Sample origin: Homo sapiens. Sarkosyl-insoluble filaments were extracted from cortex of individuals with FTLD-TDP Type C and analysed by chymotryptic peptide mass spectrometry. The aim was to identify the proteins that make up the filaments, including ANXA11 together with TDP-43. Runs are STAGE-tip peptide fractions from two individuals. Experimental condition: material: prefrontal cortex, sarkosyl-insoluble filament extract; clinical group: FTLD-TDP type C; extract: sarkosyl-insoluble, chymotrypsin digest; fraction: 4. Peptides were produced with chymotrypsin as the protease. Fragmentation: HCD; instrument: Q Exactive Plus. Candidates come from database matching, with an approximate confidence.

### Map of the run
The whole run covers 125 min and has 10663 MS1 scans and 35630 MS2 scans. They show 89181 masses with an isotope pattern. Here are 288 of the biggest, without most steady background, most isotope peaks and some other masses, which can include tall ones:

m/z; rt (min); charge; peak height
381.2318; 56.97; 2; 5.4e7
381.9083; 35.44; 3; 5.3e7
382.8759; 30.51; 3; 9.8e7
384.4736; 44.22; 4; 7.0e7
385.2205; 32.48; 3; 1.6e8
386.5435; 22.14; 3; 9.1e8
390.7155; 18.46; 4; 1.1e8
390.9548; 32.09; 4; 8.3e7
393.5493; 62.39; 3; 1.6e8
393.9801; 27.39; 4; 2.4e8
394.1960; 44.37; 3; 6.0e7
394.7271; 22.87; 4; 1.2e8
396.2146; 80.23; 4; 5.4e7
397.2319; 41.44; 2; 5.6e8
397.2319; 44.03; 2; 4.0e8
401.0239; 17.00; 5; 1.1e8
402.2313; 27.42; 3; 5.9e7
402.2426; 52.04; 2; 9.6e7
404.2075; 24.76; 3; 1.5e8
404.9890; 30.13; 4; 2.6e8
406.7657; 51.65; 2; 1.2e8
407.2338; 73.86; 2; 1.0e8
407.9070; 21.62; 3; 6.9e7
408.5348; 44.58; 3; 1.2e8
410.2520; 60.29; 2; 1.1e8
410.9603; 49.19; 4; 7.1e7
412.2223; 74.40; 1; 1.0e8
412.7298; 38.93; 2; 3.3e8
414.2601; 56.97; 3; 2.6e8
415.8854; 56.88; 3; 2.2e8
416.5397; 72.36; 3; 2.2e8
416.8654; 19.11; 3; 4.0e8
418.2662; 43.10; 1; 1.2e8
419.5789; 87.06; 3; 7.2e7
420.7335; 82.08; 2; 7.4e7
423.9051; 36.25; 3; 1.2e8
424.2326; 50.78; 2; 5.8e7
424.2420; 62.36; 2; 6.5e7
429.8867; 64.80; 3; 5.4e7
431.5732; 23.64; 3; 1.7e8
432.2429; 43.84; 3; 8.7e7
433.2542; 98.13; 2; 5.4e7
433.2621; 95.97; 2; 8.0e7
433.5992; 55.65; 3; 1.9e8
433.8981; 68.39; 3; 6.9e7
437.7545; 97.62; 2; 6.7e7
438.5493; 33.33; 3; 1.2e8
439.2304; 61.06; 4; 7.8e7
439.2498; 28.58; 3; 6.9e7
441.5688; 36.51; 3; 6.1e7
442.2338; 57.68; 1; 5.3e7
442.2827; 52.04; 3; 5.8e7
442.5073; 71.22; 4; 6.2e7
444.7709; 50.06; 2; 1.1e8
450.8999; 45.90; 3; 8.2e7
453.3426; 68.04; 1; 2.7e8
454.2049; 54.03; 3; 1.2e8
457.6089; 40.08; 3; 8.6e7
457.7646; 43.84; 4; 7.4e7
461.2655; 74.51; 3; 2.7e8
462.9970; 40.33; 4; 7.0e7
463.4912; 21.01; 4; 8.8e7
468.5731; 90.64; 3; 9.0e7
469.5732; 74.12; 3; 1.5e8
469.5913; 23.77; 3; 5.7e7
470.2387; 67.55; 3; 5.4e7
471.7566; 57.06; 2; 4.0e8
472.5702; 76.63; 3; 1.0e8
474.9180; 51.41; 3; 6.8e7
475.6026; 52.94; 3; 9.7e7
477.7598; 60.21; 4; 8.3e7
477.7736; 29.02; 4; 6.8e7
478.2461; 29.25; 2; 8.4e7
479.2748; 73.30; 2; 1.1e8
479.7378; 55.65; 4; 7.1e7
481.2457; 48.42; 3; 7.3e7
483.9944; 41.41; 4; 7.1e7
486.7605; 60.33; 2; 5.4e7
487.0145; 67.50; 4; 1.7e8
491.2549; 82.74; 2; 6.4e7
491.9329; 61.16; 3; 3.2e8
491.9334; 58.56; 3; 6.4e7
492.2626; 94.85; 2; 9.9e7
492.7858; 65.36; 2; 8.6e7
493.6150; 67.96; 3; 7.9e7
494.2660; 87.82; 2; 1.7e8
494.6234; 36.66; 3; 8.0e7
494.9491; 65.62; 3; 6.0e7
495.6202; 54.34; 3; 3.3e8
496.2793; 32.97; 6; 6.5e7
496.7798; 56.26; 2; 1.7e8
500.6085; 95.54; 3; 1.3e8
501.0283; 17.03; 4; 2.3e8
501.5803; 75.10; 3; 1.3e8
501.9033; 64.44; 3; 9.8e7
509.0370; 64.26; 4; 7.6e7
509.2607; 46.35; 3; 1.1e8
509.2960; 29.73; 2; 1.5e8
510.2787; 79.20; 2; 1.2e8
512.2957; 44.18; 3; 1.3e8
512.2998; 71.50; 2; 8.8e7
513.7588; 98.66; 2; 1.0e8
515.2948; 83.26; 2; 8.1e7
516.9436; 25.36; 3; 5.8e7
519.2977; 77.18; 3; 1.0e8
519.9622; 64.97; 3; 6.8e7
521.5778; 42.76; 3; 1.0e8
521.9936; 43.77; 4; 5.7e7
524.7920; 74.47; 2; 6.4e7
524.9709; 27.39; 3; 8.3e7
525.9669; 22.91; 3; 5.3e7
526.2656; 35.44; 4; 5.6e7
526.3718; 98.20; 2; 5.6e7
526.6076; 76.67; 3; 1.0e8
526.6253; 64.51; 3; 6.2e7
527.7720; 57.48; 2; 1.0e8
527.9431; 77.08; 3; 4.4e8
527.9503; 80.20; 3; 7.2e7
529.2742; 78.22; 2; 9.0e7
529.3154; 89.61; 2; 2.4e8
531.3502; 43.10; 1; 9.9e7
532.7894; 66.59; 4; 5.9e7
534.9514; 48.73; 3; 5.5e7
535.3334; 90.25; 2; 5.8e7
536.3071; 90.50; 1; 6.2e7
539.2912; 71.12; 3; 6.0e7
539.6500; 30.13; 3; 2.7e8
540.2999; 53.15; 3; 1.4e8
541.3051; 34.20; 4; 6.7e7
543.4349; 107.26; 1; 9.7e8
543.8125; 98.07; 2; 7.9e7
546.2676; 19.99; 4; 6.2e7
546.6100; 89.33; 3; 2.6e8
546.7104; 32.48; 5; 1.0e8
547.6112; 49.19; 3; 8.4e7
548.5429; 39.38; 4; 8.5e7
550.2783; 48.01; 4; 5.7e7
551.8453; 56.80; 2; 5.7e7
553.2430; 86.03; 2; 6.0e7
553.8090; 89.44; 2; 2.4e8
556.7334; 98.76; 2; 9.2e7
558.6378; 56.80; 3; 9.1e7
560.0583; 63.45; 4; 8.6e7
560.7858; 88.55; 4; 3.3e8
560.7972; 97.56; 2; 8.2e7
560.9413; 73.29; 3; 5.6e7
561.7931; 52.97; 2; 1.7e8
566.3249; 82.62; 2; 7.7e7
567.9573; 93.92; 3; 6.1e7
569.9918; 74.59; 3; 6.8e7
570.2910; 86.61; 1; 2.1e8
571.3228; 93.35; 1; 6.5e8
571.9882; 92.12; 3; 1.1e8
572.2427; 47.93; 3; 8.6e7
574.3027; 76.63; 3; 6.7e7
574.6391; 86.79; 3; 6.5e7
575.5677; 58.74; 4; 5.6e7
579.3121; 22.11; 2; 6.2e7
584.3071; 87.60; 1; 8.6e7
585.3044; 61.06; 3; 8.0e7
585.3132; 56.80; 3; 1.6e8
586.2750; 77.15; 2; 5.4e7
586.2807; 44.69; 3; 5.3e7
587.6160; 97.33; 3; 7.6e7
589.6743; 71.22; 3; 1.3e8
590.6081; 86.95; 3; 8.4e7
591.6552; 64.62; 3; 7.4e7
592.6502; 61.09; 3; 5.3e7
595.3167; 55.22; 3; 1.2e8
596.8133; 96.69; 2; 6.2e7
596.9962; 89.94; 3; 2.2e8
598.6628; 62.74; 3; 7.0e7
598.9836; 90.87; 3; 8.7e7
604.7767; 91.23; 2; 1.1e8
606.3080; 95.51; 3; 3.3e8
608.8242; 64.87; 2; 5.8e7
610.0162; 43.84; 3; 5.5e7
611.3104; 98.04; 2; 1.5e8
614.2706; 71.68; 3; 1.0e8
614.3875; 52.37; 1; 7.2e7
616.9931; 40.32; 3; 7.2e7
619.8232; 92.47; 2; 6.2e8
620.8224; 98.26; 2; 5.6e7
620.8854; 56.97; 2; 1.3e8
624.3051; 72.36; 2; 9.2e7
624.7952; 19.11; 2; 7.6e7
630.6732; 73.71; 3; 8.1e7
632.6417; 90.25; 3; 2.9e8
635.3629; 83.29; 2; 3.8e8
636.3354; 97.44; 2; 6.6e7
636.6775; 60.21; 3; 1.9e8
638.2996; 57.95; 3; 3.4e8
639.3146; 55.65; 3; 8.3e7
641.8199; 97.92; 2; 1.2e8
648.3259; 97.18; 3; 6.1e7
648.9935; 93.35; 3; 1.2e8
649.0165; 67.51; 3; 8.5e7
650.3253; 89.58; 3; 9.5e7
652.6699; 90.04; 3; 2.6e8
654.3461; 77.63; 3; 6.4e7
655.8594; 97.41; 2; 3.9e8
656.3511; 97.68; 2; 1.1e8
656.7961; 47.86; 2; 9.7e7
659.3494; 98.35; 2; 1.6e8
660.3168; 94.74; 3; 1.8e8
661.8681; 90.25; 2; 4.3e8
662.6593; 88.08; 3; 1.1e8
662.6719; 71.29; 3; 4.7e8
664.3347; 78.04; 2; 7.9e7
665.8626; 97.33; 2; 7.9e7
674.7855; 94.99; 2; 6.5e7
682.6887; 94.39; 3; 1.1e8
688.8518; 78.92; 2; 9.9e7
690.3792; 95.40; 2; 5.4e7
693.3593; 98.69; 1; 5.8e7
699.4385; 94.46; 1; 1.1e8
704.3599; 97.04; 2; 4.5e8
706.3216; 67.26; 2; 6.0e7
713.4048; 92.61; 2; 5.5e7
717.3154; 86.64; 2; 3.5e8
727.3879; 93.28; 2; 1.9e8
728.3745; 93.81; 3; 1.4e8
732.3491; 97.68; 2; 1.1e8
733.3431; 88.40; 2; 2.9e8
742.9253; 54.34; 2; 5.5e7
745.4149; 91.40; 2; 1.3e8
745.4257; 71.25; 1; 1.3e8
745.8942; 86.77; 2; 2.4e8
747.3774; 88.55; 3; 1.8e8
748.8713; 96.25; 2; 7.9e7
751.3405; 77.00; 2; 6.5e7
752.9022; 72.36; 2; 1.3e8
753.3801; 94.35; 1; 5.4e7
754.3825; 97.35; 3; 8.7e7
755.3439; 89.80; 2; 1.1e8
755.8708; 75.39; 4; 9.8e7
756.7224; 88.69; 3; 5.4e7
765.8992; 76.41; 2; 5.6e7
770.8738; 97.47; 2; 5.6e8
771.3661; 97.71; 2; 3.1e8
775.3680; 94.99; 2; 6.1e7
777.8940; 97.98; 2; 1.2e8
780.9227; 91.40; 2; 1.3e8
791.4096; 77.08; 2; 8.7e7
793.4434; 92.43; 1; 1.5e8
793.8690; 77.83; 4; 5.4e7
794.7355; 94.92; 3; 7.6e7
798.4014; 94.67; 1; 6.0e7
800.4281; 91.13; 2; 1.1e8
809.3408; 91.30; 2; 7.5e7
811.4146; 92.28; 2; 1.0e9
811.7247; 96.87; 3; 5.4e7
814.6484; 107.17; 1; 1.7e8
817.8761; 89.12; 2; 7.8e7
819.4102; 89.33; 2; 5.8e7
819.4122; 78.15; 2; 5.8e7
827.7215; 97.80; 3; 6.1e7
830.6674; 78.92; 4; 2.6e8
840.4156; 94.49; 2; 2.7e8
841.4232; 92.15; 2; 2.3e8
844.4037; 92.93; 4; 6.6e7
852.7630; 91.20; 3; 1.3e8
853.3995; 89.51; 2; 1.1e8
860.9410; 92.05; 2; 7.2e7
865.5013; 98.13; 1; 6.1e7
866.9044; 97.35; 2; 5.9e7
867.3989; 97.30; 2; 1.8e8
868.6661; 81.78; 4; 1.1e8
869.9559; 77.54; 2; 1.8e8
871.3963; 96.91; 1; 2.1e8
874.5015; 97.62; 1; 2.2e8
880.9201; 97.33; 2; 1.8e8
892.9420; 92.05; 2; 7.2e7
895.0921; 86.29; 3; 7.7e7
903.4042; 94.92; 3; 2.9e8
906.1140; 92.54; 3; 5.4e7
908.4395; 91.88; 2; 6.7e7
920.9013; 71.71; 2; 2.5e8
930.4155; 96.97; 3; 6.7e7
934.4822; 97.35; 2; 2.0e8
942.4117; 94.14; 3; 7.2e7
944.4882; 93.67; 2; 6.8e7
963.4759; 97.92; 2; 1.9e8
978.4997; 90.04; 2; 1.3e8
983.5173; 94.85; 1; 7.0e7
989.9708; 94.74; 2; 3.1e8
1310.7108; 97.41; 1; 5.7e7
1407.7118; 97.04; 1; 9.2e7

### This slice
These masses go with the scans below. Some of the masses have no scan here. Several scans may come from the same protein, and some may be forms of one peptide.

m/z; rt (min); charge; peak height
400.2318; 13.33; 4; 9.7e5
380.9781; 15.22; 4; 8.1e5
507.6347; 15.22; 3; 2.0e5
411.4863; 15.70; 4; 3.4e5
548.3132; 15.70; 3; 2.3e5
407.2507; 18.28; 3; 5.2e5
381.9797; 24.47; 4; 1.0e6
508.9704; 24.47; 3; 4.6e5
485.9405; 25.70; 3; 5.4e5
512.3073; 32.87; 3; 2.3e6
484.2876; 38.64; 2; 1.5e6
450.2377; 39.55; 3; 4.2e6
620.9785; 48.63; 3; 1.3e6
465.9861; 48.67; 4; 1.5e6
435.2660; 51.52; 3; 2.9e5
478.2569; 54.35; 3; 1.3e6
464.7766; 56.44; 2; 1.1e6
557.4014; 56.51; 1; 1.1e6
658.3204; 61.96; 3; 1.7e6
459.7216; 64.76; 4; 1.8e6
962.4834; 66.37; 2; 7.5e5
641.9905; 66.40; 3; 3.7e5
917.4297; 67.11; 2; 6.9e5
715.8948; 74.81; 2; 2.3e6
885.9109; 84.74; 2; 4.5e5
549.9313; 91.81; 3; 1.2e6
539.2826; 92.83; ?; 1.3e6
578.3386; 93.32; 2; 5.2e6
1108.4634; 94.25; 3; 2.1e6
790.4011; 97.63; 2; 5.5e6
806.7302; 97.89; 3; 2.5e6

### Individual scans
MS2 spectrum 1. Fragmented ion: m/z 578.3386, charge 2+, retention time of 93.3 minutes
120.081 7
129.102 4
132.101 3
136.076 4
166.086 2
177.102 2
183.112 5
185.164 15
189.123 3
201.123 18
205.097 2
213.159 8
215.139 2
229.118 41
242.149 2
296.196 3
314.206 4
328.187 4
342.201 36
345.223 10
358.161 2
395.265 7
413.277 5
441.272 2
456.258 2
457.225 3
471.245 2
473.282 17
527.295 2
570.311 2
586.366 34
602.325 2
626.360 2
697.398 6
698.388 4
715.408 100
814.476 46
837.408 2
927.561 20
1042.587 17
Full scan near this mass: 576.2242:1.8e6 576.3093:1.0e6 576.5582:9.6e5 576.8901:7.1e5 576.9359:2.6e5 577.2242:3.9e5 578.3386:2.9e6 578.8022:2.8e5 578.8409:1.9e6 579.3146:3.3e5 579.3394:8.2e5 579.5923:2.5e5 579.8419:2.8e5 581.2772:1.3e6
Possible peptides:
#1 LDLVELQRGL [99%]
Fragment annotation:
120.081 7 unassigned
129.102 4 unassigned
132.101 3 y1
136.076 4 unassigned
166.086 2 unassigned
177.102 2 unassigned
183.112 5 unassigned
185.164 15 int. LV-CO
189.123 3 y2
201.123 18 a2
205.097 2 unassigned
213.159 8 int. LV
215.139 2 unassigned
229.118 41 b2
242.149 2 int. LQ
296.196 3 unassigned
314.206 4 a3
328.187 4 int. DLV
342.201 36 b3
345.223 10 y3
358.161 2 unassigned
395.265 7 unassigned
413.277 5 a4
441.272 2 b4
456.258 2 y4-NH3
457.225 3 int. DLVE
471.245 2 unassigned
473.282 17 y4
527.295 2 int. ELQR
570.311 2 b5
586.366 34 y5
602.325 2 unassigned
626.360 2 unassigned
697.398 6 y6-H2O
698.388 4 y6-NH3
715.408 100 y6
814.476 46 y7
837.408 2 unassigned
927.561 20 y8
1042.587 17 y9

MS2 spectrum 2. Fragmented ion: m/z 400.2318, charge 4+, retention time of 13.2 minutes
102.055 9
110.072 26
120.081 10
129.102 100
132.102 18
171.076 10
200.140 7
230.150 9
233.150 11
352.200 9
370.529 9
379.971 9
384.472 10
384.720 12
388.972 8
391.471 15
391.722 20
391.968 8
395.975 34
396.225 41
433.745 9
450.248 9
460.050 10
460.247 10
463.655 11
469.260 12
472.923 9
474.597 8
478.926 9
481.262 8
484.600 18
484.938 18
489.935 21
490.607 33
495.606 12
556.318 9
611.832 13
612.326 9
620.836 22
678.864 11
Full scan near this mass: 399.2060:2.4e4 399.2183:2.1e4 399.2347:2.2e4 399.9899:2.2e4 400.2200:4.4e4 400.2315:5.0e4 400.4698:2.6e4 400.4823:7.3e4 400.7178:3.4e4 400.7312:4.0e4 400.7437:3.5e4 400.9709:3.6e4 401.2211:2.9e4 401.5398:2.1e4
Possible peptides:
#1 KTKENLEKTRHTL [99%]
Fragment annotation:
102.055 9 immonium E
110.072 26 immonium H
120.081 10 unassigned
129.102 100 unassigned
132.102 18 y1
171.076 10 unassigned
200.140 7 unassigned
230.150 9 b2
233.150 11 y2
352.200 9 y3-H2O
370.529 9 unassigned
379.971 9 unassigned
384.472 10 unassigned
384.720 12 unassigned
388.972 8 unassigned
391.471 15 unassigned
391.722 20 unassigned
391.968 8 unassigned
395.975 34 precursor-NH3 4+
396.225 41 precursor-NH3 4+ isotope
433.745 9 y7-H2O 2+
450.248 9 unassigned
460.050 10 unassigned
460.247 10 unassigned
463.655 11 unassigned
469.260 12 unassigned
472.923 9 unassigned
474.597 8 unassigned
478.926 9 unassigned
481.262 8 unassigned
484.600 18 unassigned
484.938 18 unassigned
489.935 21 unassigned
490.607 33 y12 3+
495.606 12 unassigned
556.318 9 y9 2+
611.832 13 y10-H2O 2+
612.326 9 y10-NH3 2+
620.836 22 y10 2+
678.864 11 unassigned

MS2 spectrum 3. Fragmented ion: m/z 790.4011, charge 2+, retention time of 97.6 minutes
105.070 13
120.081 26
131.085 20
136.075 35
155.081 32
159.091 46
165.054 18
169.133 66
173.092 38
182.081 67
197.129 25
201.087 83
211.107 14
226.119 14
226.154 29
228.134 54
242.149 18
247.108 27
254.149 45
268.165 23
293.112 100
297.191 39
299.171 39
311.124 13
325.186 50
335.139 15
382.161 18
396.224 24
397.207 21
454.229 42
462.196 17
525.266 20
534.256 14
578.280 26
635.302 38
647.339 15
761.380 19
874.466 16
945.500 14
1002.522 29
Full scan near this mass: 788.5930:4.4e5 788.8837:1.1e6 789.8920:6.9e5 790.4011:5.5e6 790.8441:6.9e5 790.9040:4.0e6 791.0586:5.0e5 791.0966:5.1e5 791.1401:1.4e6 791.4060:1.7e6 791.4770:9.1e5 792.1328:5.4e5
Possible peptides:
#1 VQAFDSLLAGPVAEY [99%]
Fragment annotation:
105.070 13 unassigned
120.081 26 immonium F
131.085 20 unassigned
136.075 35 immonium Y
155.081 32 int. GP
159.091 46 unassigned
165.054 18 unassigned
169.133 66 int. PV-CO
173.092 38 int. AE-CO
182.081 67 y1
197.129 25 int. PV
201.087 83 int. AE
211.107 14 b2-NH3
226.119 14 int. AGP
226.154 29 unassigned
228.134 54 b2
242.149 18 int. LAG
247.108 27 unassigned
254.149 45 int. GPV
268.165 23 int. PVA
293.112 100 y2-H2O
297.191 39 unassigned
299.171 39 b3
311.124 13 y2
325.186 50 int. AGPV
335.139 15 unassigned
382.161 18 y3
396.224 24 unassigned
397.207 21 int. PVAE
454.229 42 unassigned
462.196 17 int. QAFD
525.266 20 unassigned
534.256 14 unassigned
578.280 26 y5
635.302 38 y6
647.339 15 unassigned
761.380 19 b7
874.466 16 b8
945.500 14 b9
1002.522 29 b10

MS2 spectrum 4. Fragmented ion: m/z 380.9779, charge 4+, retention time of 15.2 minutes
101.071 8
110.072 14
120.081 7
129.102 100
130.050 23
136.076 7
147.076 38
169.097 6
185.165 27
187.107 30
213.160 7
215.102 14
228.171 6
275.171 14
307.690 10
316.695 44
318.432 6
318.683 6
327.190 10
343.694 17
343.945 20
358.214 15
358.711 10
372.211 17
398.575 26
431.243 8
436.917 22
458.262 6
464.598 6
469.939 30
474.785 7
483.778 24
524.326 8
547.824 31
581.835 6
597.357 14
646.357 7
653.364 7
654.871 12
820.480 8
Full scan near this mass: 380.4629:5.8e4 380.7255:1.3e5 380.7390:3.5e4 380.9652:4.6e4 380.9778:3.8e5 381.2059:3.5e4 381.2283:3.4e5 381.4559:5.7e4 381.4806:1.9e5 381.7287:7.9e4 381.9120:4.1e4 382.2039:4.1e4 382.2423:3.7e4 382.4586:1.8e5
Possible peptides:
#1 IVDVKANKHQIKQ [99%]
Fragment annotation:
101.071 8 immonium Q
110.072 14 immonium H
120.081 7 unassigned
129.102 100 unassigned
130.050 23 y1-NH3
136.076 7 unassigned
147.076 38 y1
169.097 6 unassigned
185.165 27 a2
187.107 30 int. VD-CO
213.160 7 b2
215.102 14 int. VD
228.171 6 int. VK
275.171 14 y2
307.690 10 unassigned
316.695 44 unassigned
318.432 6 unassigned
318.683 6 unassigned
327.190 10 y5 2+
343.694 17 unassigned
343.945 20 unassigned
358.214 15 unassigned
358.711 10 unassigned
372.211 17 unassigned
398.575 26 y10 3+
431.243 8 unassigned
436.917 22 y11 3+
458.262 6 unassigned
464.598 6 unassigned
469.939 30 y12 3+
474.785 7 unassigned
483.778 24 y8 2+
524.326 8 unassigned
547.824 31 y9 2+
581.835 6 unassigned
597.357 14 y10 2+
646.357 7 y11-NH3 2+
653.364 7 unassigned
654.871 12 y11 2+
820.480 8 unassigned

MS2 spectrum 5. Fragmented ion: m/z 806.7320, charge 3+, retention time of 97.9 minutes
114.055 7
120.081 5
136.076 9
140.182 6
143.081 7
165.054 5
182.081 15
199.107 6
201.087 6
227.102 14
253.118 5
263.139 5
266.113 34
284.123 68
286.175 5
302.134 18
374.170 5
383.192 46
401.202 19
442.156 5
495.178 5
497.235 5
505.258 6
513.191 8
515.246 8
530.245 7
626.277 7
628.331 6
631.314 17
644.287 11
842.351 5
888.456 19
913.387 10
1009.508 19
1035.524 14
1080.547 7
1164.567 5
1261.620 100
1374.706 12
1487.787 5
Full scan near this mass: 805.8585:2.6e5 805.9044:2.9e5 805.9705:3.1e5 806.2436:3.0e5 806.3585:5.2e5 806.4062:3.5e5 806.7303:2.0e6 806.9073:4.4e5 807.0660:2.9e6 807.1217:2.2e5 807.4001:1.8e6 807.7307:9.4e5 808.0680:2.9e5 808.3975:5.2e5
Possible peptides:
#1 [Acetyl]-ASTVEGGDTALLPEFPRGPLDAY [99%]
Fragment annotation:
114.055 7 b1
120.081 5 immonium F
136.076 9 immonium Y
140.182 6 unassigned
143.081 7 unassigned
165.054 5 unassigned
182.081 15 y1
199.107 6 int. PE-CO
201.087 6 b2
227.102 14 int. PE
253.118 5 y2
263.139 5 unassigned
266.113 34 unassigned
284.123 68 b3-H2O
286.175 5 int. TAL
302.134 18 b3
374.170 5 int. PEF
383.192 46 b4-H2O
401.202 19 b4
442.156 5 unassigned
495.178 5 unassigned
497.235 5 unassigned
505.258 6 unassigned
513.191 8 unassigned
515.246 8 unassigned
530.245 7 b5
626.277 7 b7-H2O
628.331 6 unassigned
631.314 17 y11 2+
644.287 11 b7
842.351 5 b9-H2O
888.456 19 y8
913.387 10 b10-H2O
1009.508 19 unassigned
1035.524 14 y9
1080.547 7 unassigned
1164.567 5 y10
1261.620 100 y11
1374.706 12 y12
1487.787 5 y13

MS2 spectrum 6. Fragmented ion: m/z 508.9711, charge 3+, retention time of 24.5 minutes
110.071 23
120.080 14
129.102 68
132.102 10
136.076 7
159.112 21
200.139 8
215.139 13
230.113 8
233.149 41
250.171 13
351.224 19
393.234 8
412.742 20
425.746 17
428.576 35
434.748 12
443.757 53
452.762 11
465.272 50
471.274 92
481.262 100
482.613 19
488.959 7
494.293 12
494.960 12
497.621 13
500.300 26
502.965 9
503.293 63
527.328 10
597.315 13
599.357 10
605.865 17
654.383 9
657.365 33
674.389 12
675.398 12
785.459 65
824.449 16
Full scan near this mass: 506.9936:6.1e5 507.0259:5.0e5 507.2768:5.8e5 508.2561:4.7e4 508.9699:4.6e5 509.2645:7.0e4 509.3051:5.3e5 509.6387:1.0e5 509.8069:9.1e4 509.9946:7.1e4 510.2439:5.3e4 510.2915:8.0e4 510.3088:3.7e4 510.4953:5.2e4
Possible peptides:
#1 GTRLVPAERREKL [90%]
Fragment annotation:
110.071 23 unassigned
120.080 14 unassigned
129.102 68 unassigned
132.102 10 y1
136.076 7 unassigned
159.112 21 unassigned
200.139 8 unassigned
215.139 13 unassigned
230.113 8 unassigned
233.149 41 unassigned
250.171 13 unassigned
351.224 19 y5 2+
393.234 8 unassigned
412.742 20 unassigned
425.746 17 unassigned
428.576 35 unassigned
434.748 12 unassigned
443.757 53 unassigned
452.762 11 unassigned
465.272 50 unassigned
471.274 92 unassigned
481.262 100 unassigned
482.613 19 unassigned
488.959 7 unassigned
494.293 12 unassigned
494.960 12 unassigned
497.621 13 unassigned
500.300 26 unassigned
502.965 9 precursor-H2O 3+
503.293 63 precursor-NH3 3+
527.328 10 b5
597.315 13 unassigned
599.357 10 unassigned
605.865 17 y10 2+
654.383 9 unassigned
657.365 33 unassigned
674.389 12 unassigned
675.398 12 y11-NH3 2+
785.459 65 unassigned
824.449 16 unassigned

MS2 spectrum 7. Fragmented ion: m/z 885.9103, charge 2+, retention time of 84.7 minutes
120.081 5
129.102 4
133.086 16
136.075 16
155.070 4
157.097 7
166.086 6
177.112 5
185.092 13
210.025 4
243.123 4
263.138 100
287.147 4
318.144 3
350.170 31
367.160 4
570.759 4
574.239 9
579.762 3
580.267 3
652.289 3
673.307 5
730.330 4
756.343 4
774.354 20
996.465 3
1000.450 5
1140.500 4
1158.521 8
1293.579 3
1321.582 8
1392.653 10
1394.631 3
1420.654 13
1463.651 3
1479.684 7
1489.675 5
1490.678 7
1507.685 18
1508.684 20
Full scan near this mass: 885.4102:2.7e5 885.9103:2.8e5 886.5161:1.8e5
Possible peptides:
#1 NRMGDVTPEGTYVSPF at M+1 [99%]
Fragment annotation:
120.081 5 immonium F
129.102 4 unassigned
133.086 16 unassigned
136.075 16 immonium Y
155.070 4 unassigned
157.097 7 int. SP-CO
166.086 6 y1
177.112 5 unassigned
185.092 13 int. SP
210.025 4 unassigned
243.123 4 unassigned
263.138 100 y2
287.147 4 unassigned
318.144 3 unassigned
350.170 31 y3
367.160 4 unassigned
570.759 4 b11-H2O 2+
574.239 9 b5
579.762 3 b11 2+
580.267 3 b11 2+ isotope
652.289 3 b12-H2O 2+
673.307 5 b6
730.330 4 unassigned
756.343 4 b7-H2O
774.354 20 b7
996.465 3 y9
1000.450 5 b9
1140.500 4 b11-H2O
1158.521 8 b11
1293.579 3 a12
1321.582 8 b12
1392.653 10 a13
1394.631 3 unassigned
1420.654 13 b13
1463.651 3 unassigned
1479.684 7 a14
1489.675 5 b14-H2O
1490.678 7 b14-H2O isotope
1507.685 18 b14
1508.684 20 b14 isotope

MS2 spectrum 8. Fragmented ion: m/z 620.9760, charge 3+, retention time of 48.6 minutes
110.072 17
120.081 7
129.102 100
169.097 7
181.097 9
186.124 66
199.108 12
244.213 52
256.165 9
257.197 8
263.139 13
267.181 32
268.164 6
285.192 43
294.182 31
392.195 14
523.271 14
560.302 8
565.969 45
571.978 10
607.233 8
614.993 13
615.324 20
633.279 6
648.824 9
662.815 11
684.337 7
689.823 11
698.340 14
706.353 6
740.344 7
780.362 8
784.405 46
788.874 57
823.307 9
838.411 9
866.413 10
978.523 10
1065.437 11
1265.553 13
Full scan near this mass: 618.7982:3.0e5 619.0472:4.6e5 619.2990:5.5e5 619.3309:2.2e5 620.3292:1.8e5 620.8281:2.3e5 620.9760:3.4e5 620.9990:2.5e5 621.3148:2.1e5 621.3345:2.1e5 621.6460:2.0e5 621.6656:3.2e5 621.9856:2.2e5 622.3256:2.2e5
Possible peptides:
#1 GKVPTISINKTDGC[Carbamidomethyl]HAY [90%]
Fragment annotation:
110.072 17 immonium H
120.081 7 unassigned
129.102 100 unassigned
169.097 7 b2-NH3
181.097 9 int. PT-H2O
186.124 66 b2
199.108 12 int. PT
244.213 52 unassigned
256.165 9 unassigned
257.197 8 a3
263.139 13 unassigned
267.181 32 b3-H2O
268.164 6 b3-NH3
285.192 43 b3
294.182 31 unassigned
392.195 14 unassigned
523.271 14 unassigned
560.302 8 unassigned
565.969 45 unassigned
571.978 10 unassigned
607.233 8 y5
614.993 13 unassigned
615.324 20 unassigned
633.279 6 y11 2+
648.824 9 unassigned
662.815 11 unassigned
684.337 7 unassigned
689.823 11 y12 2+
698.340 14 unassigned
706.353 6 unassigned
740.344 7 y13 2+
780.362 8 y14-NH3 2+
784.405 46 unassigned
788.874 57 y14 2+
823.307 9 y7
838.411 9 y15 2+
866.413 10 unassigned
978.523 10 unassigned
1065.437 11 y9
1265.553 13 y11

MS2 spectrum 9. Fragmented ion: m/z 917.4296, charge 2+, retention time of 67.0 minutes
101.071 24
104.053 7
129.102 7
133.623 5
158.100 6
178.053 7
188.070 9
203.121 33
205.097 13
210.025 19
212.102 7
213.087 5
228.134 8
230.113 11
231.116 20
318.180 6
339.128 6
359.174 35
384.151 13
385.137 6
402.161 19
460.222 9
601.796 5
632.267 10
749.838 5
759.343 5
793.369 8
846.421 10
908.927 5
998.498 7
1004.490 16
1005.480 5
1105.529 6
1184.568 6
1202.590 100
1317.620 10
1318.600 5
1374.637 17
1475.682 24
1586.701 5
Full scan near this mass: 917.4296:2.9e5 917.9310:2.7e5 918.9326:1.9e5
Possible peptides:
#1 MVQTGDPTGTGRGGNSIW [99%]
Fragment annotation:
101.071 24 immonium Q
104.053 7 immonium M
129.102 7 unassigned
133.623 5 unassigned
158.100 6 unassigned
178.053 7 unassigned
188.070 9 unassigned
203.121 33 a2
205.097 13 y1
210.025 19 unassigned
212.102 7 int. QT-H2O
213.087 5 int. DP
228.134 8 int. VQ
230.113 11 int. QT
231.116 20 b2
318.180 6 y2
339.128 6 unassigned
359.174 35 b3
384.151 13 unassigned
385.137 6 unassigned
402.161 19 int. QTGD
460.222 9 b4
601.796 5 y12 2+
632.267 10 b6
749.838 5 b16-H2O 2+
759.343 5 unassigned
793.369 8 y16-H2O 2+
846.421 10 y8
908.927 5 unassigned
998.498 7 unassigned
1004.490 16 y10
1005.480 5 unassigned
1105.529 6 y11
1184.568 6 y12-H2O
1202.590 100 y12
1317.620 10 y13
1318.600 5 unassigned
1374.637 17 y14
1475.682 24 y15
1586.701 5 unassigned

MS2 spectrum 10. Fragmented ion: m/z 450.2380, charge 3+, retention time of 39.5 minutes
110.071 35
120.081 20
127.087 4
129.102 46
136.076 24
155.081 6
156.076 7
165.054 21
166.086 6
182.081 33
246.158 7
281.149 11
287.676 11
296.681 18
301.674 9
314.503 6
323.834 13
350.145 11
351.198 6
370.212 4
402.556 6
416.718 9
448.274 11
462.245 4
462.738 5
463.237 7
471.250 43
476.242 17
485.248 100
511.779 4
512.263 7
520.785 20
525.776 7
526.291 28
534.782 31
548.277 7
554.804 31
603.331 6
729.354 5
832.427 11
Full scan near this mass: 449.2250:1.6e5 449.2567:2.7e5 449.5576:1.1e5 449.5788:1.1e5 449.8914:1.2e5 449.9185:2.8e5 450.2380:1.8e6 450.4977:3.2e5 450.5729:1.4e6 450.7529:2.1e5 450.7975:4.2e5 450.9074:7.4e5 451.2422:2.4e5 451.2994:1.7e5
Possible peptides:
#1 RKSFTPDHVVY [98%]
Fragment annotation:
110.071 35 immonium H
120.081 20 immonium F
127.087 4 unassigned
129.102 46 unassigned
136.076 24 immonium Y
155.081 6 unassigned
156.076 7 unassigned
165.054 21 unassigned
166.086 6 unassigned
182.081 33 y1
246.158 7 unassigned
281.149 11 y2
287.676 11 unassigned
296.681 18 unassigned
301.674 9 b5-H2O 2+
314.503 6 unassigned
323.834 13 unassigned
350.145 11 int. PDH
351.198 6 unassigned
370.212 4 unassigned
402.556 6 unassigned
416.718 9 b7 2+
448.274 11 unassigned
462.245 4 unassigned
462.738 5 unassigned
463.237 7 unassigned
471.250 43 unassigned
476.242 17 b8-H2O 2+
485.248 100 b8 2+
511.779 4 unassigned
512.263 7 unassigned
520.785 20 unassigned
525.776 7 b9-H2O 2+
526.291 28 unassigned
534.782 31 b9 2+
548.277 7 unassigned
554.804 31 unassigned
603.331 6 unassigned
729.354 5 y6
832.427 11 b7

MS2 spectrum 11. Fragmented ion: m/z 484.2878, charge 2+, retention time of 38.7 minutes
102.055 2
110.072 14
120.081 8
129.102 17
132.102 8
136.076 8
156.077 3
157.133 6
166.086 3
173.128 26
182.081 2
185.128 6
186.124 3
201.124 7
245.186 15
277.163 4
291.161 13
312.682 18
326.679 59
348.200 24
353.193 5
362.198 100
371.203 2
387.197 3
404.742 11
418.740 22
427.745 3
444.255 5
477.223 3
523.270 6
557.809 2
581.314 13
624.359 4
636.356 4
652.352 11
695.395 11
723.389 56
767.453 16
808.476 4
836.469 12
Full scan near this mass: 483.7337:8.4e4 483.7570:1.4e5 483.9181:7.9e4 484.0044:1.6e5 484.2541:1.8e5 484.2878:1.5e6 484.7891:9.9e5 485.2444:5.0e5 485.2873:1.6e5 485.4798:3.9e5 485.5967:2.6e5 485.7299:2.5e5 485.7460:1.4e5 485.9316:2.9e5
Possible peptides:
#1 SLSRHAALL [99%]
Fragment annotation:
102.055 2 unassigned
110.072 14 immonium H
120.081 8 unassigned
129.102 17 unassigned
132.102 8 y1
136.076 8 unassigned
156.077 3 unassigned
157.133 6 int. AL-CO
166.086 3 unassigned
173.128 26 a2
182.081 2 unassigned
185.128 6 int. AL
186.124 3 unassigned
201.124 7 b2
245.186 15 y2
277.163 4 unassigned
291.161 13 b5 2+
312.682 18 unassigned
326.679 59 b6 2+
348.200 24 unassigned
353.193 5 b7-H2O 2+
362.198 100 b7 2+
371.203 2 unassigned
387.197 3 unassigned
404.742 11 unassigned
418.740 22 b8 2+
427.745 3 unassigned
444.255 5 b4
477.223 3 unassigned
523.270 6 unassigned
557.809 2 unassigned
581.314 13 b5
624.359 4 a6
636.356 4 unassigned
652.352 11 b6
695.395 11 a7
723.389 56 b7
767.453 16 y7
808.476 4 a8
836.469 12 b8

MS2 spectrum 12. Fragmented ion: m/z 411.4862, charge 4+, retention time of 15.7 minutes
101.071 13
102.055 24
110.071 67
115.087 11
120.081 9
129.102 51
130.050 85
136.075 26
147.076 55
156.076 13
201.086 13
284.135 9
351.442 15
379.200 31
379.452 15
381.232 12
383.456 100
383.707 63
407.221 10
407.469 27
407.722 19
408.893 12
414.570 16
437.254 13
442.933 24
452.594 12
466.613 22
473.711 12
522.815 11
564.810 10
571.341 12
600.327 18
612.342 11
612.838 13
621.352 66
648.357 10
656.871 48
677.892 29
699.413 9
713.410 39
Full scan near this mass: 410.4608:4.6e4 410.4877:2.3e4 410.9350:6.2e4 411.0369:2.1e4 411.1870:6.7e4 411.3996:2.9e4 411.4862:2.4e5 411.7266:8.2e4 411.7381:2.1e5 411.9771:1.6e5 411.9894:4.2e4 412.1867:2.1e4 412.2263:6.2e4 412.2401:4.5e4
Possible peptides:
#1 KARNTKKEGDLIAAQ [99%]
Fragment annotation:
101.071 13 immonium Q
102.055 24 immonium E
110.071 67 unassigned
115.087 11 unassigned
120.081 9 unassigned
129.102 51 unassigned
130.050 85 y1-NH3
136.075 26 unassigned
147.076 55 y1
156.076 13 unassigned
201.086 13 y2-NH3
284.135 9 unassigned
351.442 15 unassigned
379.200 31 unassigned
379.452 15 unassigned
381.232 12 unassigned
383.456 100 unassigned
383.707 63 unassigned
407.221 10 unassigned
407.469 27 unassigned
407.722 19 unassigned
408.893 12 unassigned
414.570 16 b11 3+
437.254 13 unassigned
442.933 24 unassigned
452.594 12 unassigned
466.613 22 unassigned
473.711 12 unassigned
522.815 11 unassigned
564.810 10 b10 2+
571.341 12 unassigned
600.327 18 unassigned
612.342 11 unassigned
612.838 13 b11-NH3 2+
621.352 66 b11 2+
648.357 10 unassigned
656.871 48 unassigned
677.892 29 b12 2+
699.413 9 unassigned
713.410 39 b13 2+

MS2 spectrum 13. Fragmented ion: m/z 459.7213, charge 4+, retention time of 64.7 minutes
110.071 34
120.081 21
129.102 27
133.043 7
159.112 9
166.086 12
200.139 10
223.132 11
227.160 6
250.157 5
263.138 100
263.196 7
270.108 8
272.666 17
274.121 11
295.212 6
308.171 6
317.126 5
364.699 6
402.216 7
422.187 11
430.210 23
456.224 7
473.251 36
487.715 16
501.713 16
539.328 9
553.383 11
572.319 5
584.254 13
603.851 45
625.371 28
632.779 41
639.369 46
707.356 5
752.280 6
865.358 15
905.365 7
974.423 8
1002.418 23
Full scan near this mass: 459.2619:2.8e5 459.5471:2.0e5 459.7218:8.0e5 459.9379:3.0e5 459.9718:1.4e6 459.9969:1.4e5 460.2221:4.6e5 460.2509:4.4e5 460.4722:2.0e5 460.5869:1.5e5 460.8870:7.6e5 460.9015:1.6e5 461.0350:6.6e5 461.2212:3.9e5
Possible peptides:
#1 AKLC[Carbamidomethyl]VPGDQC[Carbamidomethyl]HGLHPF [90%]
Fragment annotation:
110.071 34 immonium H
120.081 21 immonium F
129.102 27 unassigned
133.043 7 immonium C(cam)
159.112 9 unassigned
166.086 12 y1
200.139 10 b2
223.132 11 unassigned
227.160 6 unassigned
250.157 5 unassigned
263.138 100 y2
263.196 7 unassigned
270.108 8 int. PGD
272.666 17 unassigned
274.121 11 int. LC[Carbamidomethyl]
295.212 6 b3-H2O
308.171 6 int. HGL
317.126 5 unassigned
364.699 6 unassigned
402.216 7 int. KLC[Carbamidomethyl]
422.187 11 y11 3+
430.210 23 unassigned
456.224 7 b4-NH3
473.251 36 b4
487.715 16 unassigned
501.713 16 unassigned
539.328 9 unassigned
553.383 11 unassigned
572.319 5 b5
584.254 13 y10 2+
603.851 45 unassigned
625.371 28 unassigned
632.779 41 y11 2+
639.369 46 unassigned
707.356 5 y6
752.280 6 unassigned
865.358 15 unassigned
905.365 7 unassigned
974.423 8 unassigned
1002.418 23 unassigned

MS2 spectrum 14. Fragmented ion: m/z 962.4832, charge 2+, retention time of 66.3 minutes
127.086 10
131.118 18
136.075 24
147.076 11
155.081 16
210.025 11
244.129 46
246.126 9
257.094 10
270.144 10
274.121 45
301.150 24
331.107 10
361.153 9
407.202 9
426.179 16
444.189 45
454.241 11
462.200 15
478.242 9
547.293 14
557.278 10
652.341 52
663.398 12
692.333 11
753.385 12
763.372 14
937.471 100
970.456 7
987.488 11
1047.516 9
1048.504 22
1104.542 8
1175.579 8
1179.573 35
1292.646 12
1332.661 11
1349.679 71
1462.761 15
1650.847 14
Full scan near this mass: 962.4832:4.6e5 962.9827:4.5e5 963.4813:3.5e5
Possible peptides:
#1 LC[Carbamidomethyl]STIGLNQPSTPTHAAGV [99%]
Fragment annotation:
127.086 10 unassigned
131.118 18 unassigned
136.075 24 unassigned
147.076 11 unassigned
155.081 16 unassigned
210.025 11 unassigned
244.129 46 unassigned
246.126 9 a2
257.094 10 unassigned
270.144 10 unassigned
274.121 45 b2
301.150 24 unassigned
331.107 10 unassigned
361.153 9 b3
407.202 9 int. PTHA
426.179 16 unassigned
444.189 45 b4-H2O
454.241 11 y5
462.200 15 b4
478.242 9 int. PTHAA
547.293 14 unassigned
557.278 10 b5-H2O
652.341 52 y7
663.398 12 unassigned
692.333 11 unassigned
753.385 12 y8
763.372 14 unassigned
937.471 100 y10
970.456 7 b9-NH3
987.488 11 b9
1047.516 9 y11-H2O
1048.504 22 y11-NH3
1104.542 8 unassigned
1175.579 8 unassigned
1179.573 35 y12
1292.646 12 y13
1332.661 11 y14-NH3
1349.679 71 y14
1462.761 15 y15
1650.847 14 y17

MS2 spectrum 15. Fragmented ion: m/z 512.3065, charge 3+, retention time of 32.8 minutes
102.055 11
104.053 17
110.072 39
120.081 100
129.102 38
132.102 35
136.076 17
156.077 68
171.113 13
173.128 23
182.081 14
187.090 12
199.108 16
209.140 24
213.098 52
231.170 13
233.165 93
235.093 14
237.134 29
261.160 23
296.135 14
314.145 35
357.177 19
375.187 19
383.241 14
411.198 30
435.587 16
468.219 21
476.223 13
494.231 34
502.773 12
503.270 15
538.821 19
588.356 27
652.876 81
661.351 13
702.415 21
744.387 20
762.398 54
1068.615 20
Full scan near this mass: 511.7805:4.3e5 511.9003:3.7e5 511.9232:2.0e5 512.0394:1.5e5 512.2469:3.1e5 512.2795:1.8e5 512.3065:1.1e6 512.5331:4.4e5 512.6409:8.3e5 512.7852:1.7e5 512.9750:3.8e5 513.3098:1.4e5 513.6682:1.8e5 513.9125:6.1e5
Possible peptides:
#1 HVKKIREGQVEVL [90%]
Fragment annotation:
102.055 11 immonium E
104.053 17 unassigned
110.072 39 immonium H
120.081 100 unassigned
129.102 38 unassigned
132.102 35 y1
136.076 17 unassigned
156.077 68 unassigned
171.113 13 unassigned
173.128 23 unassigned
182.081 14 unassigned
187.090 12 unassigned
199.108 16 unassigned
209.140 24 a2
213.098 52 unassigned
231.170 13 y2
233.165 93 unassigned
235.093 14 unassigned
237.134 29 b2
261.160 23 unassigned
296.135 14 unassigned
314.145 35 unassigned
357.177 19 int. QVE
375.187 19 unassigned
383.241 14 unassigned
411.198 30 unassigned
435.587 16 unassigned
468.219 21 unassigned
476.223 13 unassigned
494.231 34 unassigned
502.773 12 unassigned
503.270 15 unassigned
538.821 19 b9 2+
588.356 27 b10 2+
652.876 81 b11 2+
661.351 13 unassigned
702.415 21 b12 2+
744.387 20 unassigned
762.398 54 unassigned
1068.615 20 unassigned

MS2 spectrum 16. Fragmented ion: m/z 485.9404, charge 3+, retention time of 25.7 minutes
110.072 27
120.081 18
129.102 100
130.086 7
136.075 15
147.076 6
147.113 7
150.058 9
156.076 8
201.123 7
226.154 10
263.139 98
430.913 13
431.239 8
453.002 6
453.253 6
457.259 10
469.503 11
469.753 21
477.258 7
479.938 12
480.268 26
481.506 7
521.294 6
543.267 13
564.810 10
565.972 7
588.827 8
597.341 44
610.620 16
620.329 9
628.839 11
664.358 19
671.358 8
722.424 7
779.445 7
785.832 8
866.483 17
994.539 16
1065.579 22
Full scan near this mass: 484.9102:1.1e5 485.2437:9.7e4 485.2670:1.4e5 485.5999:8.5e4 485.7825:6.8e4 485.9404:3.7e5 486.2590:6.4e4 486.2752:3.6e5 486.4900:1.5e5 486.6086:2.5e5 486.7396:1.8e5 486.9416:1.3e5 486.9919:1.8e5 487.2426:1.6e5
Possible peptides:
#1 KAQSGPVRSGPKPF [90%]
Fragment annotation:
110.072 27 unassigned
120.081 18 immonium F
129.102 100 unassigned
130.086 7 unassigned
136.075 15 unassigned
147.076 6 unassigned
147.113 7 unassigned
150.058 9 unassigned
156.076 8 unassigned
201.123 7 unassigned
226.154 10 int. PK
263.139 98 y2
430.913 13 unassigned
431.239 8 unassigned
453.002 6 unassigned
453.253 6 unassigned
457.259 10 unassigned
469.503 11 unassigned
469.753 21 unassigned
477.258 7 unassigned
479.938 12 precursor-H2O 3+
480.268 26 precursor-NH3 3+
481.506 7 unassigned
521.294 6 y10 2+
543.267 13 unassigned
564.810 10 y11 2+
565.972 7 unassigned
588.827 8 b12-NH3 2+
597.341 44 b12 2+
610.620 16 unassigned
620.329 9 y12-NH3 2+
628.839 11 y12 2+
664.358 19 y13 2+
671.358 8 unassigned
722.424 7 unassigned
779.445 7 unassigned
785.832 8 unassigned
866.483 17 unassigned
994.539 16 unassigned
1065.579 22 b11

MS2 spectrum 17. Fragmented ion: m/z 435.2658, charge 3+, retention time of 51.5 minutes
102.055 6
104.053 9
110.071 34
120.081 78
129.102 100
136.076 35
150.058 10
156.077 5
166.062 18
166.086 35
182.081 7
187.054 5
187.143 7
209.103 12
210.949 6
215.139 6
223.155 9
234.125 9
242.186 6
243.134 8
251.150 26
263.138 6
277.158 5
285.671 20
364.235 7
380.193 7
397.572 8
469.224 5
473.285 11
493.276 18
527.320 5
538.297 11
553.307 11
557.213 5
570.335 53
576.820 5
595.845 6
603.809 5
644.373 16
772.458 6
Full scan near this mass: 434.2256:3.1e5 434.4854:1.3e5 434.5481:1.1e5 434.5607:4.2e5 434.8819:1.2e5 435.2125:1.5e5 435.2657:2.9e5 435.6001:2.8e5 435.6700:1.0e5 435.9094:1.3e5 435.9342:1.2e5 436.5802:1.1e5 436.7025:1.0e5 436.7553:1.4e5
Possible peptides:
#1 IHLEIKPAIRN [99%]
Fragment annotation:
102.055 6 immonium E
104.053 9 unassigned
110.071 34 immonium H
120.081 78 unassigned
129.102 100 unassigned
136.076 35 unassigned
150.058 10 unassigned
156.077 5 unassigned
166.062 18 unassigned
166.086 35 unassigned
182.081 7 unassigned
187.054 5 unassigned
187.143 7 unassigned
209.103 12 unassigned
210.949 6 unassigned
215.139 6 unassigned
223.155 9 a2
234.125 9 unassigned
242.186 6 unassigned
243.134 8 unassigned
251.150 26 b2
263.138 6 unassigned
277.158 5 y5-NH3 2+
285.671 20 y5 2+
364.235 7 b3
380.193 7 int. HLE
397.572 8 y10 3+
469.224 5 unassigned
473.285 11 y4
493.276 18 b4
527.320 5 y9 2+
538.297 11 unassigned
553.307 11 y5-NH3
557.213 5 unassigned
570.335 53 y5
576.820 5 unassigned
595.845 6 y10 2+
603.809 5 unassigned
644.373 16 unassigned
772.458 6 unassigned

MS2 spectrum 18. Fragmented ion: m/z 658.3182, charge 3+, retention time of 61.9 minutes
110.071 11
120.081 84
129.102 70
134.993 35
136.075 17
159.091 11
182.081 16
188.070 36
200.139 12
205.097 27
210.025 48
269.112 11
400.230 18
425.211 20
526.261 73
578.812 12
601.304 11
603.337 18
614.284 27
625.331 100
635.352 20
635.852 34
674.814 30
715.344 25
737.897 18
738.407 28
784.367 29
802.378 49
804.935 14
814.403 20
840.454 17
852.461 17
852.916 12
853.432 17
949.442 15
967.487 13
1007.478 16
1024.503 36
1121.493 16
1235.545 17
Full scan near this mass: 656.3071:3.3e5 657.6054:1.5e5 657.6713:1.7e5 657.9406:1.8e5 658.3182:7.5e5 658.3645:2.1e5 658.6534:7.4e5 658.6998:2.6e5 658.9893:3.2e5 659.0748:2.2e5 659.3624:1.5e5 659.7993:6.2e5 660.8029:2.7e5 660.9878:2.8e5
Possible peptides:
#1 RSVGGSGGGSFGDNLVTRSY [99%]
Fragment annotation:
110.071 11 unassigned
120.081 84 immonium F
129.102 70 unassigned
134.993 35 unassigned
136.075 17 immonium Y
159.091 11 unassigned
182.081 16 y1
188.070 36 unassigned
200.139 12 unassigned
205.097 27 int. FG
210.025 48 unassigned
269.112 11 y2
400.230 18 b4
425.211 20 y3
526.261 73 y4
578.812 12 unassigned
601.304 11 b7
603.337 18 unassigned
614.284 27 unassigned
625.331 100 y5
635.352 20 unassigned
635.852 34 unassigned
674.814 30 b15 2+
715.344 25 b9
737.897 18 unassigned
738.407 28 y6
784.367 29 b10-H2O
802.378 49 b10
804.935 14 unassigned
814.403 20 unassigned
840.454 17 unassigned
852.461 17 y7
852.916 12 b18 2+
853.432 17 unassigned
949.442 15 b11
967.487 13 y8
1007.478 16 y9-NH3
1024.503 36 y9
1121.493 16 b13
1235.545 17 b14

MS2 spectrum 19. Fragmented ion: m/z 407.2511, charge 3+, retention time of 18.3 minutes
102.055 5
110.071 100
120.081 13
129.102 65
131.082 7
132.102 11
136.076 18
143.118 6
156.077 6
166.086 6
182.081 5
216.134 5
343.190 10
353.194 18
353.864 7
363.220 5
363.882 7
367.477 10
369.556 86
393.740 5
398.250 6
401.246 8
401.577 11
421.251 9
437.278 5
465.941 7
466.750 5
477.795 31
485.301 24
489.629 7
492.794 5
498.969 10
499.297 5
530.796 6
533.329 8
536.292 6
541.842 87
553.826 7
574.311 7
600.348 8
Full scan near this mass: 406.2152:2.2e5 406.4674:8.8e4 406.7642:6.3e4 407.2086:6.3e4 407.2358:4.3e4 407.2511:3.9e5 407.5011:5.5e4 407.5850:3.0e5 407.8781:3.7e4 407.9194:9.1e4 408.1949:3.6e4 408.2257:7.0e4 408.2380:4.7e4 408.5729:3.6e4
Possible peptides:
#1 HKVRVPRQSL [99%]
Fragment annotation:
102.055 5 unassigned
110.071 100 immonium H
120.081 13 unassigned
129.102 65 unassigned
131.082 7 unassigned
132.102 11 y1
136.076 18 unassigned
143.118 6 unassigned
156.077 6 unassigned
166.086 6 unassigned
182.081 5 unassigned
216.134 5 unassigned
343.190 10 unassigned
353.194 18 unassigned
353.864 7 unassigned
363.220 5 unassigned
363.882 7 unassigned
367.477 10 unassigned
369.556 86 unassigned
393.740 5 unassigned
398.250 6 unassigned
401.246 8 precursor-H2O 3+
401.577 11 precursor-NH3 3+
421.251 9 unassigned
437.278 5 b7 2+
465.941 7 unassigned
466.750 5 unassigned
477.795 31 y8 2+
485.301 24 unassigned
489.629 7 unassigned
492.794 5 b8-NH3 2+
498.969 10 unassigned
499.297 5 unassigned
530.796 6 unassigned
533.329 8 y9-NH3 2+
536.292 6 unassigned
541.842 87 y9 2+
553.826 7 unassigned
574.311 7 unassigned
600.348 8 y5

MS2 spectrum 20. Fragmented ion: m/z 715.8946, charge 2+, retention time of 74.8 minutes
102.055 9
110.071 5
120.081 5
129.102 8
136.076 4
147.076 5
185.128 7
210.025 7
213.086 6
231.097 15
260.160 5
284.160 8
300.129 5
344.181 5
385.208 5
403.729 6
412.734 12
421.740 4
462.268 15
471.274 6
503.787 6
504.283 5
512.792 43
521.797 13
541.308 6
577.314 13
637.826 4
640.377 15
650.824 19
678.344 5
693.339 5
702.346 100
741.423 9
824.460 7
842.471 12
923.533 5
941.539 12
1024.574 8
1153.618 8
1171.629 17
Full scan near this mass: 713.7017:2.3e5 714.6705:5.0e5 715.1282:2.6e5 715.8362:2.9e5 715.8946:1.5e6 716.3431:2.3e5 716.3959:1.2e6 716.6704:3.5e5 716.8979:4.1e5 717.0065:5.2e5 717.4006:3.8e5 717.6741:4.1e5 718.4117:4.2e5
Possible peptides:
#1 NGQKLVTTVTEIAG [99%]
Fragment annotation:
102.055 9 immonium E
110.071 5 unassigned
120.081 5 unassigned
129.102 8 unassigned
136.076 4 unassigned
147.076 5 y2
185.128 7 int. IA
210.025 7 unassigned
213.086 6 int. TE-H2O
231.097 15 int. TE
260.160 5 y3
284.160 8 unassigned
300.129 5 b3
344.181 5 int. TEI
385.208 5 unassigned
403.729 6 unassigned
412.734 12 b8-H2O 2+
421.740 4 b8 2+
462.268 15 b9-H2O 2+
471.274 6 b9 2+
503.787 6 unassigned
504.283 5 unassigned
512.792 43 b10-H2O 2+
521.797 13 b10 2+
541.308 6 b5
577.314 13 b11-H2O 2+
637.826 4 unassigned
640.377 15 b6
650.824 19 unassigned
678.344 5 unassigned
693.339 5 unassigned
702.346 100 unassigned
741.423 9 b7
824.460 7 b8-H2O
842.471 12 b8
923.533 5 b9-H2O
941.539 12 b9
1024.574 8 b10-H2O
1153.618 8 b11-H2O
1171.629 17 b11

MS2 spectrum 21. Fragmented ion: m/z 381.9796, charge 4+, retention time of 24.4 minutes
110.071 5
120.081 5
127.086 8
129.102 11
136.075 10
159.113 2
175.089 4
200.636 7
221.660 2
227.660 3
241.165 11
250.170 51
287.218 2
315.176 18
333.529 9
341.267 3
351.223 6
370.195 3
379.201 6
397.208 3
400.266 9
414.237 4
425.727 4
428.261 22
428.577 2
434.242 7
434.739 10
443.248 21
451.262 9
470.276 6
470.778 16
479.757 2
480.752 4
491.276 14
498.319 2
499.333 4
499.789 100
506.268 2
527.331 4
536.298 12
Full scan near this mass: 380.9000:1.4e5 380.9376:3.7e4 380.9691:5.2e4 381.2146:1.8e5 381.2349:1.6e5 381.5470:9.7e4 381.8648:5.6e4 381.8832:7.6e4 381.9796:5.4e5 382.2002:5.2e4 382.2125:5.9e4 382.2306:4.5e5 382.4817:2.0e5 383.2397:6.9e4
Possible peptides:
#1 GTRLVPAERREKL [90%]
Fragment annotation:
110.071 5 unassigned
120.081 5 unassigned
127.086 8 unassigned
129.102 11 unassigned
136.075 10 unassigned
159.113 2 unassigned
175.089 4 unassigned
200.636 7 unassigned
221.660 2 unassigned
227.660 3 unassigned
241.165 11 unassigned
250.170 51 unassigned
287.218 2 unassigned
315.176 18 b3
333.529 9 y8 3+
341.267 3 unassigned
351.223 6 y5 2+
370.195 3 unassigned
379.201 6 unassigned
397.208 3 int. VPAE
400.266 9 a4
414.237 4 unassigned
425.727 4 unassigned
428.261 22 b4
428.577 2 unassigned
434.242 7 unassigned
434.739 10 unassigned
443.248 21 unassigned
451.262 9 y7 2+
470.276 6 unassigned
470.778 16 unassigned
479.757 2 unassigned
480.752 4 unassigned
491.276 14 y8-NH3 2+
498.319 2 unassigned
499.333 4 a5
499.789 100 y8 2+
506.268 2 unassigned
527.331 4 b5
536.298 12 unassigned

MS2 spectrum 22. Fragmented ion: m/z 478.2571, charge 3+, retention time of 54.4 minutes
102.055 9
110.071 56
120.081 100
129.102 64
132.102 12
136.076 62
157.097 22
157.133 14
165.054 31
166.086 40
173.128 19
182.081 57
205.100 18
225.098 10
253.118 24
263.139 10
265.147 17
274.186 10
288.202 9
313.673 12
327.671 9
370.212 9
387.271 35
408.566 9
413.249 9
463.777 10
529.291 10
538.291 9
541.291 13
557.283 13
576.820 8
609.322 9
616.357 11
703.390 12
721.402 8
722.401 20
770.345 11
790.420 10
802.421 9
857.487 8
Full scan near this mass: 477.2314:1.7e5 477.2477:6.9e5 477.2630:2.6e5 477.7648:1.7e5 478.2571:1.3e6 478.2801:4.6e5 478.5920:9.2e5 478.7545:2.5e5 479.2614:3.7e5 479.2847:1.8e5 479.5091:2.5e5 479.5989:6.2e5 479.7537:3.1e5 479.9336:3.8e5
Possible peptides:
#1 HSKGFPLDKAVAY [99%]
Fragment annotation:
102.055 9 unassigned
110.071 56 immonium H
120.081 100 immonium F
129.102 64 unassigned
132.102 12 unassigned
136.076 62 immonium Y
157.097 22 unassigned
157.133 14 unassigned
165.054 31 unassigned
166.086 40 unassigned
173.128 19 unassigned
182.081 57 y1
205.100 18 unassigned
225.098 10 b2
253.118 24 y2
263.139 10 unassigned
265.147 17 unassigned
274.186 10 unassigned
288.202 9 unassigned
313.673 12 unassigned
327.671 9 b6 2+
370.212 9 unassigned
387.271 35 unassigned
408.566 9 unassigned
413.249 9 unassigned
463.777 10 unassigned
529.291 10 a5
538.291 9 unassigned
541.291 13 b10 2+
557.283 13 b5
576.820 8 unassigned
609.322 9 unassigned
616.357 11 unassigned
703.390 12 unassigned
721.402 8 unassigned
722.401 20 unassigned
770.345 11 unassigned
790.420 10 unassigned
802.421 9 unassigned
857.487 8 unassigned

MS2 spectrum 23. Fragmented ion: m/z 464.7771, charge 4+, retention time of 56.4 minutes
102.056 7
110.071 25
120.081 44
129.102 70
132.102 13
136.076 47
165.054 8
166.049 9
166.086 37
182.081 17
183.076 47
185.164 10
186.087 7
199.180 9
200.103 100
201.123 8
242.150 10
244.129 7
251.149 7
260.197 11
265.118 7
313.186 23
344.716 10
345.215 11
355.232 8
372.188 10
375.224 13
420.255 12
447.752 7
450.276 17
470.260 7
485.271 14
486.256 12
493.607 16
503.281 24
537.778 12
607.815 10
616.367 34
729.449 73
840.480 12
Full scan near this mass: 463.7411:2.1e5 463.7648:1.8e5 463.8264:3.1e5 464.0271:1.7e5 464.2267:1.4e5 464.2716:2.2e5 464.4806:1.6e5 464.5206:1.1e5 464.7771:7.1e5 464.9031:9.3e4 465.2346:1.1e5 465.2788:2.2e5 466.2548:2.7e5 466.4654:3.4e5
Possible peptides: none found

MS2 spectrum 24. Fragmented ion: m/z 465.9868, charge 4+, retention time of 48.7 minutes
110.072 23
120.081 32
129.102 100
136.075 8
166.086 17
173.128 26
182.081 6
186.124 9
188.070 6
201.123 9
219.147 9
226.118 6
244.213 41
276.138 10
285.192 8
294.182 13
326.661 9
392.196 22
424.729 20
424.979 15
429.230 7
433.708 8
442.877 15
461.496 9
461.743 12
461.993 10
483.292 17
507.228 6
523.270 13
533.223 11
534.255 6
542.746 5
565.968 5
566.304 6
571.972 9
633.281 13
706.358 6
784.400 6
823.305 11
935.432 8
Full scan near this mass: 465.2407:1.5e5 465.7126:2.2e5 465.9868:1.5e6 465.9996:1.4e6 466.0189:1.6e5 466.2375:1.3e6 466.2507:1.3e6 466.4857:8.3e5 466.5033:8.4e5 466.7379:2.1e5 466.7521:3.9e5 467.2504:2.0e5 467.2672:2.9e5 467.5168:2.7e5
The same neutral mass as scan 8, in a different charge state and at about the same time. Recurring here: that scan's b2, b3, y7 and y11 2+.
Possible peptides:
#1 GKVPTISINKTDGC[Carbamidomethyl]HAY [90%]
Fragment annotation:
110.072 23 immonium H
120.081 32 unassigned
129.102 100 unassigned
136.075 8 immonium Y
166.086 17 unassigned
173.128 26 unassigned
182.081 6 y1
186.124 9 b2
188.070 6 unassigned
201.123 9 unassigned
219.147 9 unassigned
226.118 6 unassigned
244.213 41 unassigned
276.138 10 unassigned
285.192 8 b3
294.182 13 unassigned
326.661 9 unassigned
392.196 22 unassigned
424.729 20 unassigned
424.979 15 unassigned
429.230 7 unassigned
433.708 8 unassigned
442.877 15 unassigned
461.496 9 unassigned
461.743 12 unassigned
461.993 10 unassigned
483.292 17 b5
507.228 6 unassigned
523.270 13 unassigned
533.223 11 y9 2+
534.255 6 unassigned
542.746 5 unassigned
565.968 5 unassigned
566.304 6 unassigned
571.972 9 unassigned
633.281 13 y11 2+
706.358 6 unassigned
784.400 6 unassigned
823.305 11 y7
935.432 8 unassigned

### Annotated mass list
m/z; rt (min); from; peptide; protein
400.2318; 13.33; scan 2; KTKENLEKTRHTL; CAVIN1
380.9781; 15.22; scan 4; IVDVKANKHQIKQ; RPL23A
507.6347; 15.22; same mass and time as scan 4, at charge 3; IVDVKANKHQIKQ; RPL23A
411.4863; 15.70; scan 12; KARNTKKEGDLIAAQ; LMNA
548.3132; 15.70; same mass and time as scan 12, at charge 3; KARNTKKEGDLIAAQ; LMNA
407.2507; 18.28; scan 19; HKVRVPRQSL; ACOX3
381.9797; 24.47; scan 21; GTRLVPAERREKL; CAVIN1
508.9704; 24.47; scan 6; GTRLVPAERREKL; CAVIN1
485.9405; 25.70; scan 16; KAQSGPVRSGPKPF; CAP1
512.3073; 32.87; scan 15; HVKKIREGQVEVL; CAVIN1
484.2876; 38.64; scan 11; SLSRHAALL; ACOX3
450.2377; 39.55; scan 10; RKSFTPDHVVY; CAVIN1
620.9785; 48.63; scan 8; GKVPTISINKTDGC[Carbamidomethyl]HAY; CAP1
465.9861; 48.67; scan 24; GKVPTISINKTDGC[Carbamidomethyl]HAY; CAP1
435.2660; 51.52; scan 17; IHLEIKPAIRN; MAP2K1 (or a close relative)
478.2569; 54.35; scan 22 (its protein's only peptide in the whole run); HSKGFPLDKAVAY; PPIP5K1 (or a close relative) (rests on one peptide)
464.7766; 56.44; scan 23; unassigned; -
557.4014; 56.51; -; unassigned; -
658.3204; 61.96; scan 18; RSVGGSGGGSFGDNLVTRSY; LMNA
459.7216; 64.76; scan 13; AKLC[Carbamidomethyl]VPGDQC[Carbamidomethyl]HGLHPF; ACOX3
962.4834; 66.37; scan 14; LC[Carbamidomethyl]STIGLNQPSTPTHAAGV; MAP2K1
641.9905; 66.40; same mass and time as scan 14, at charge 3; LC[Carbamidomethyl]STIGLNQPSTPTHAAGV; MAP2K1
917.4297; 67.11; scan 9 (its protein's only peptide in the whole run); MVQTGDPTGTGRGGNSIW; PPIL3 (rests on one peptide)
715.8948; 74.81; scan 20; NGQKLVTTVTEIAG; CAP1
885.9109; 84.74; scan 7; NRMGDVTPEGTYVSPF at M+1; ACOX3
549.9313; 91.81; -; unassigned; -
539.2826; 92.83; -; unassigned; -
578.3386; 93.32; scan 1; LDLVELQRGL; ACOX3
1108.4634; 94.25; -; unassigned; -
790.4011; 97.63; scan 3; VQAFDSLLAGPVAEY; CAP1
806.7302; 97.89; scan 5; [Acetyl]-ASTVEGGDTALLPEFPRGPLDAY; ACOX3

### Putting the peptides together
- Scans 1, 5, 7, 11, 13 and 19: 6 peptides of Peroxisomal acyl-coenzyme A oxidase 3 (ACOX3, O15254). These scans cover residues 2-24, 211-226, 264-273, 275-290, 375-384 and 599-607 of its 700 residues.
- Scans 2, 6, 10, 15 and 21: 4 peptides of Caveolae-associated protein 1 (CAVIN1, Q6NZI2). These scans cover residues 258-270, 278-290, 298-308 and 324-336 of its 390 residues.
- Scans 3, 8, 16, 20 and 24: 4 peptides of Adenylyl cyclase-associated protein 1 (CAP1, Q01518). These scans cover residues 44-58, 287-300, 403-419 and 462-475 of its 475 residues.
- Scans 12 and 18: 2 peptides of Prelamin-A/C (LMNA, P02545). These scans cover residues 117-131 and 627-646 of its 664 residues.
- Scans 14 and 17: 2 peptides of Dual specificity mitogen-activated protein kinase kinase 1 (MAP2K1, Q02750). These scans cover residues 99-109 and 375-393 of its 393 residues. 1 of the peptides could also come from a close relative.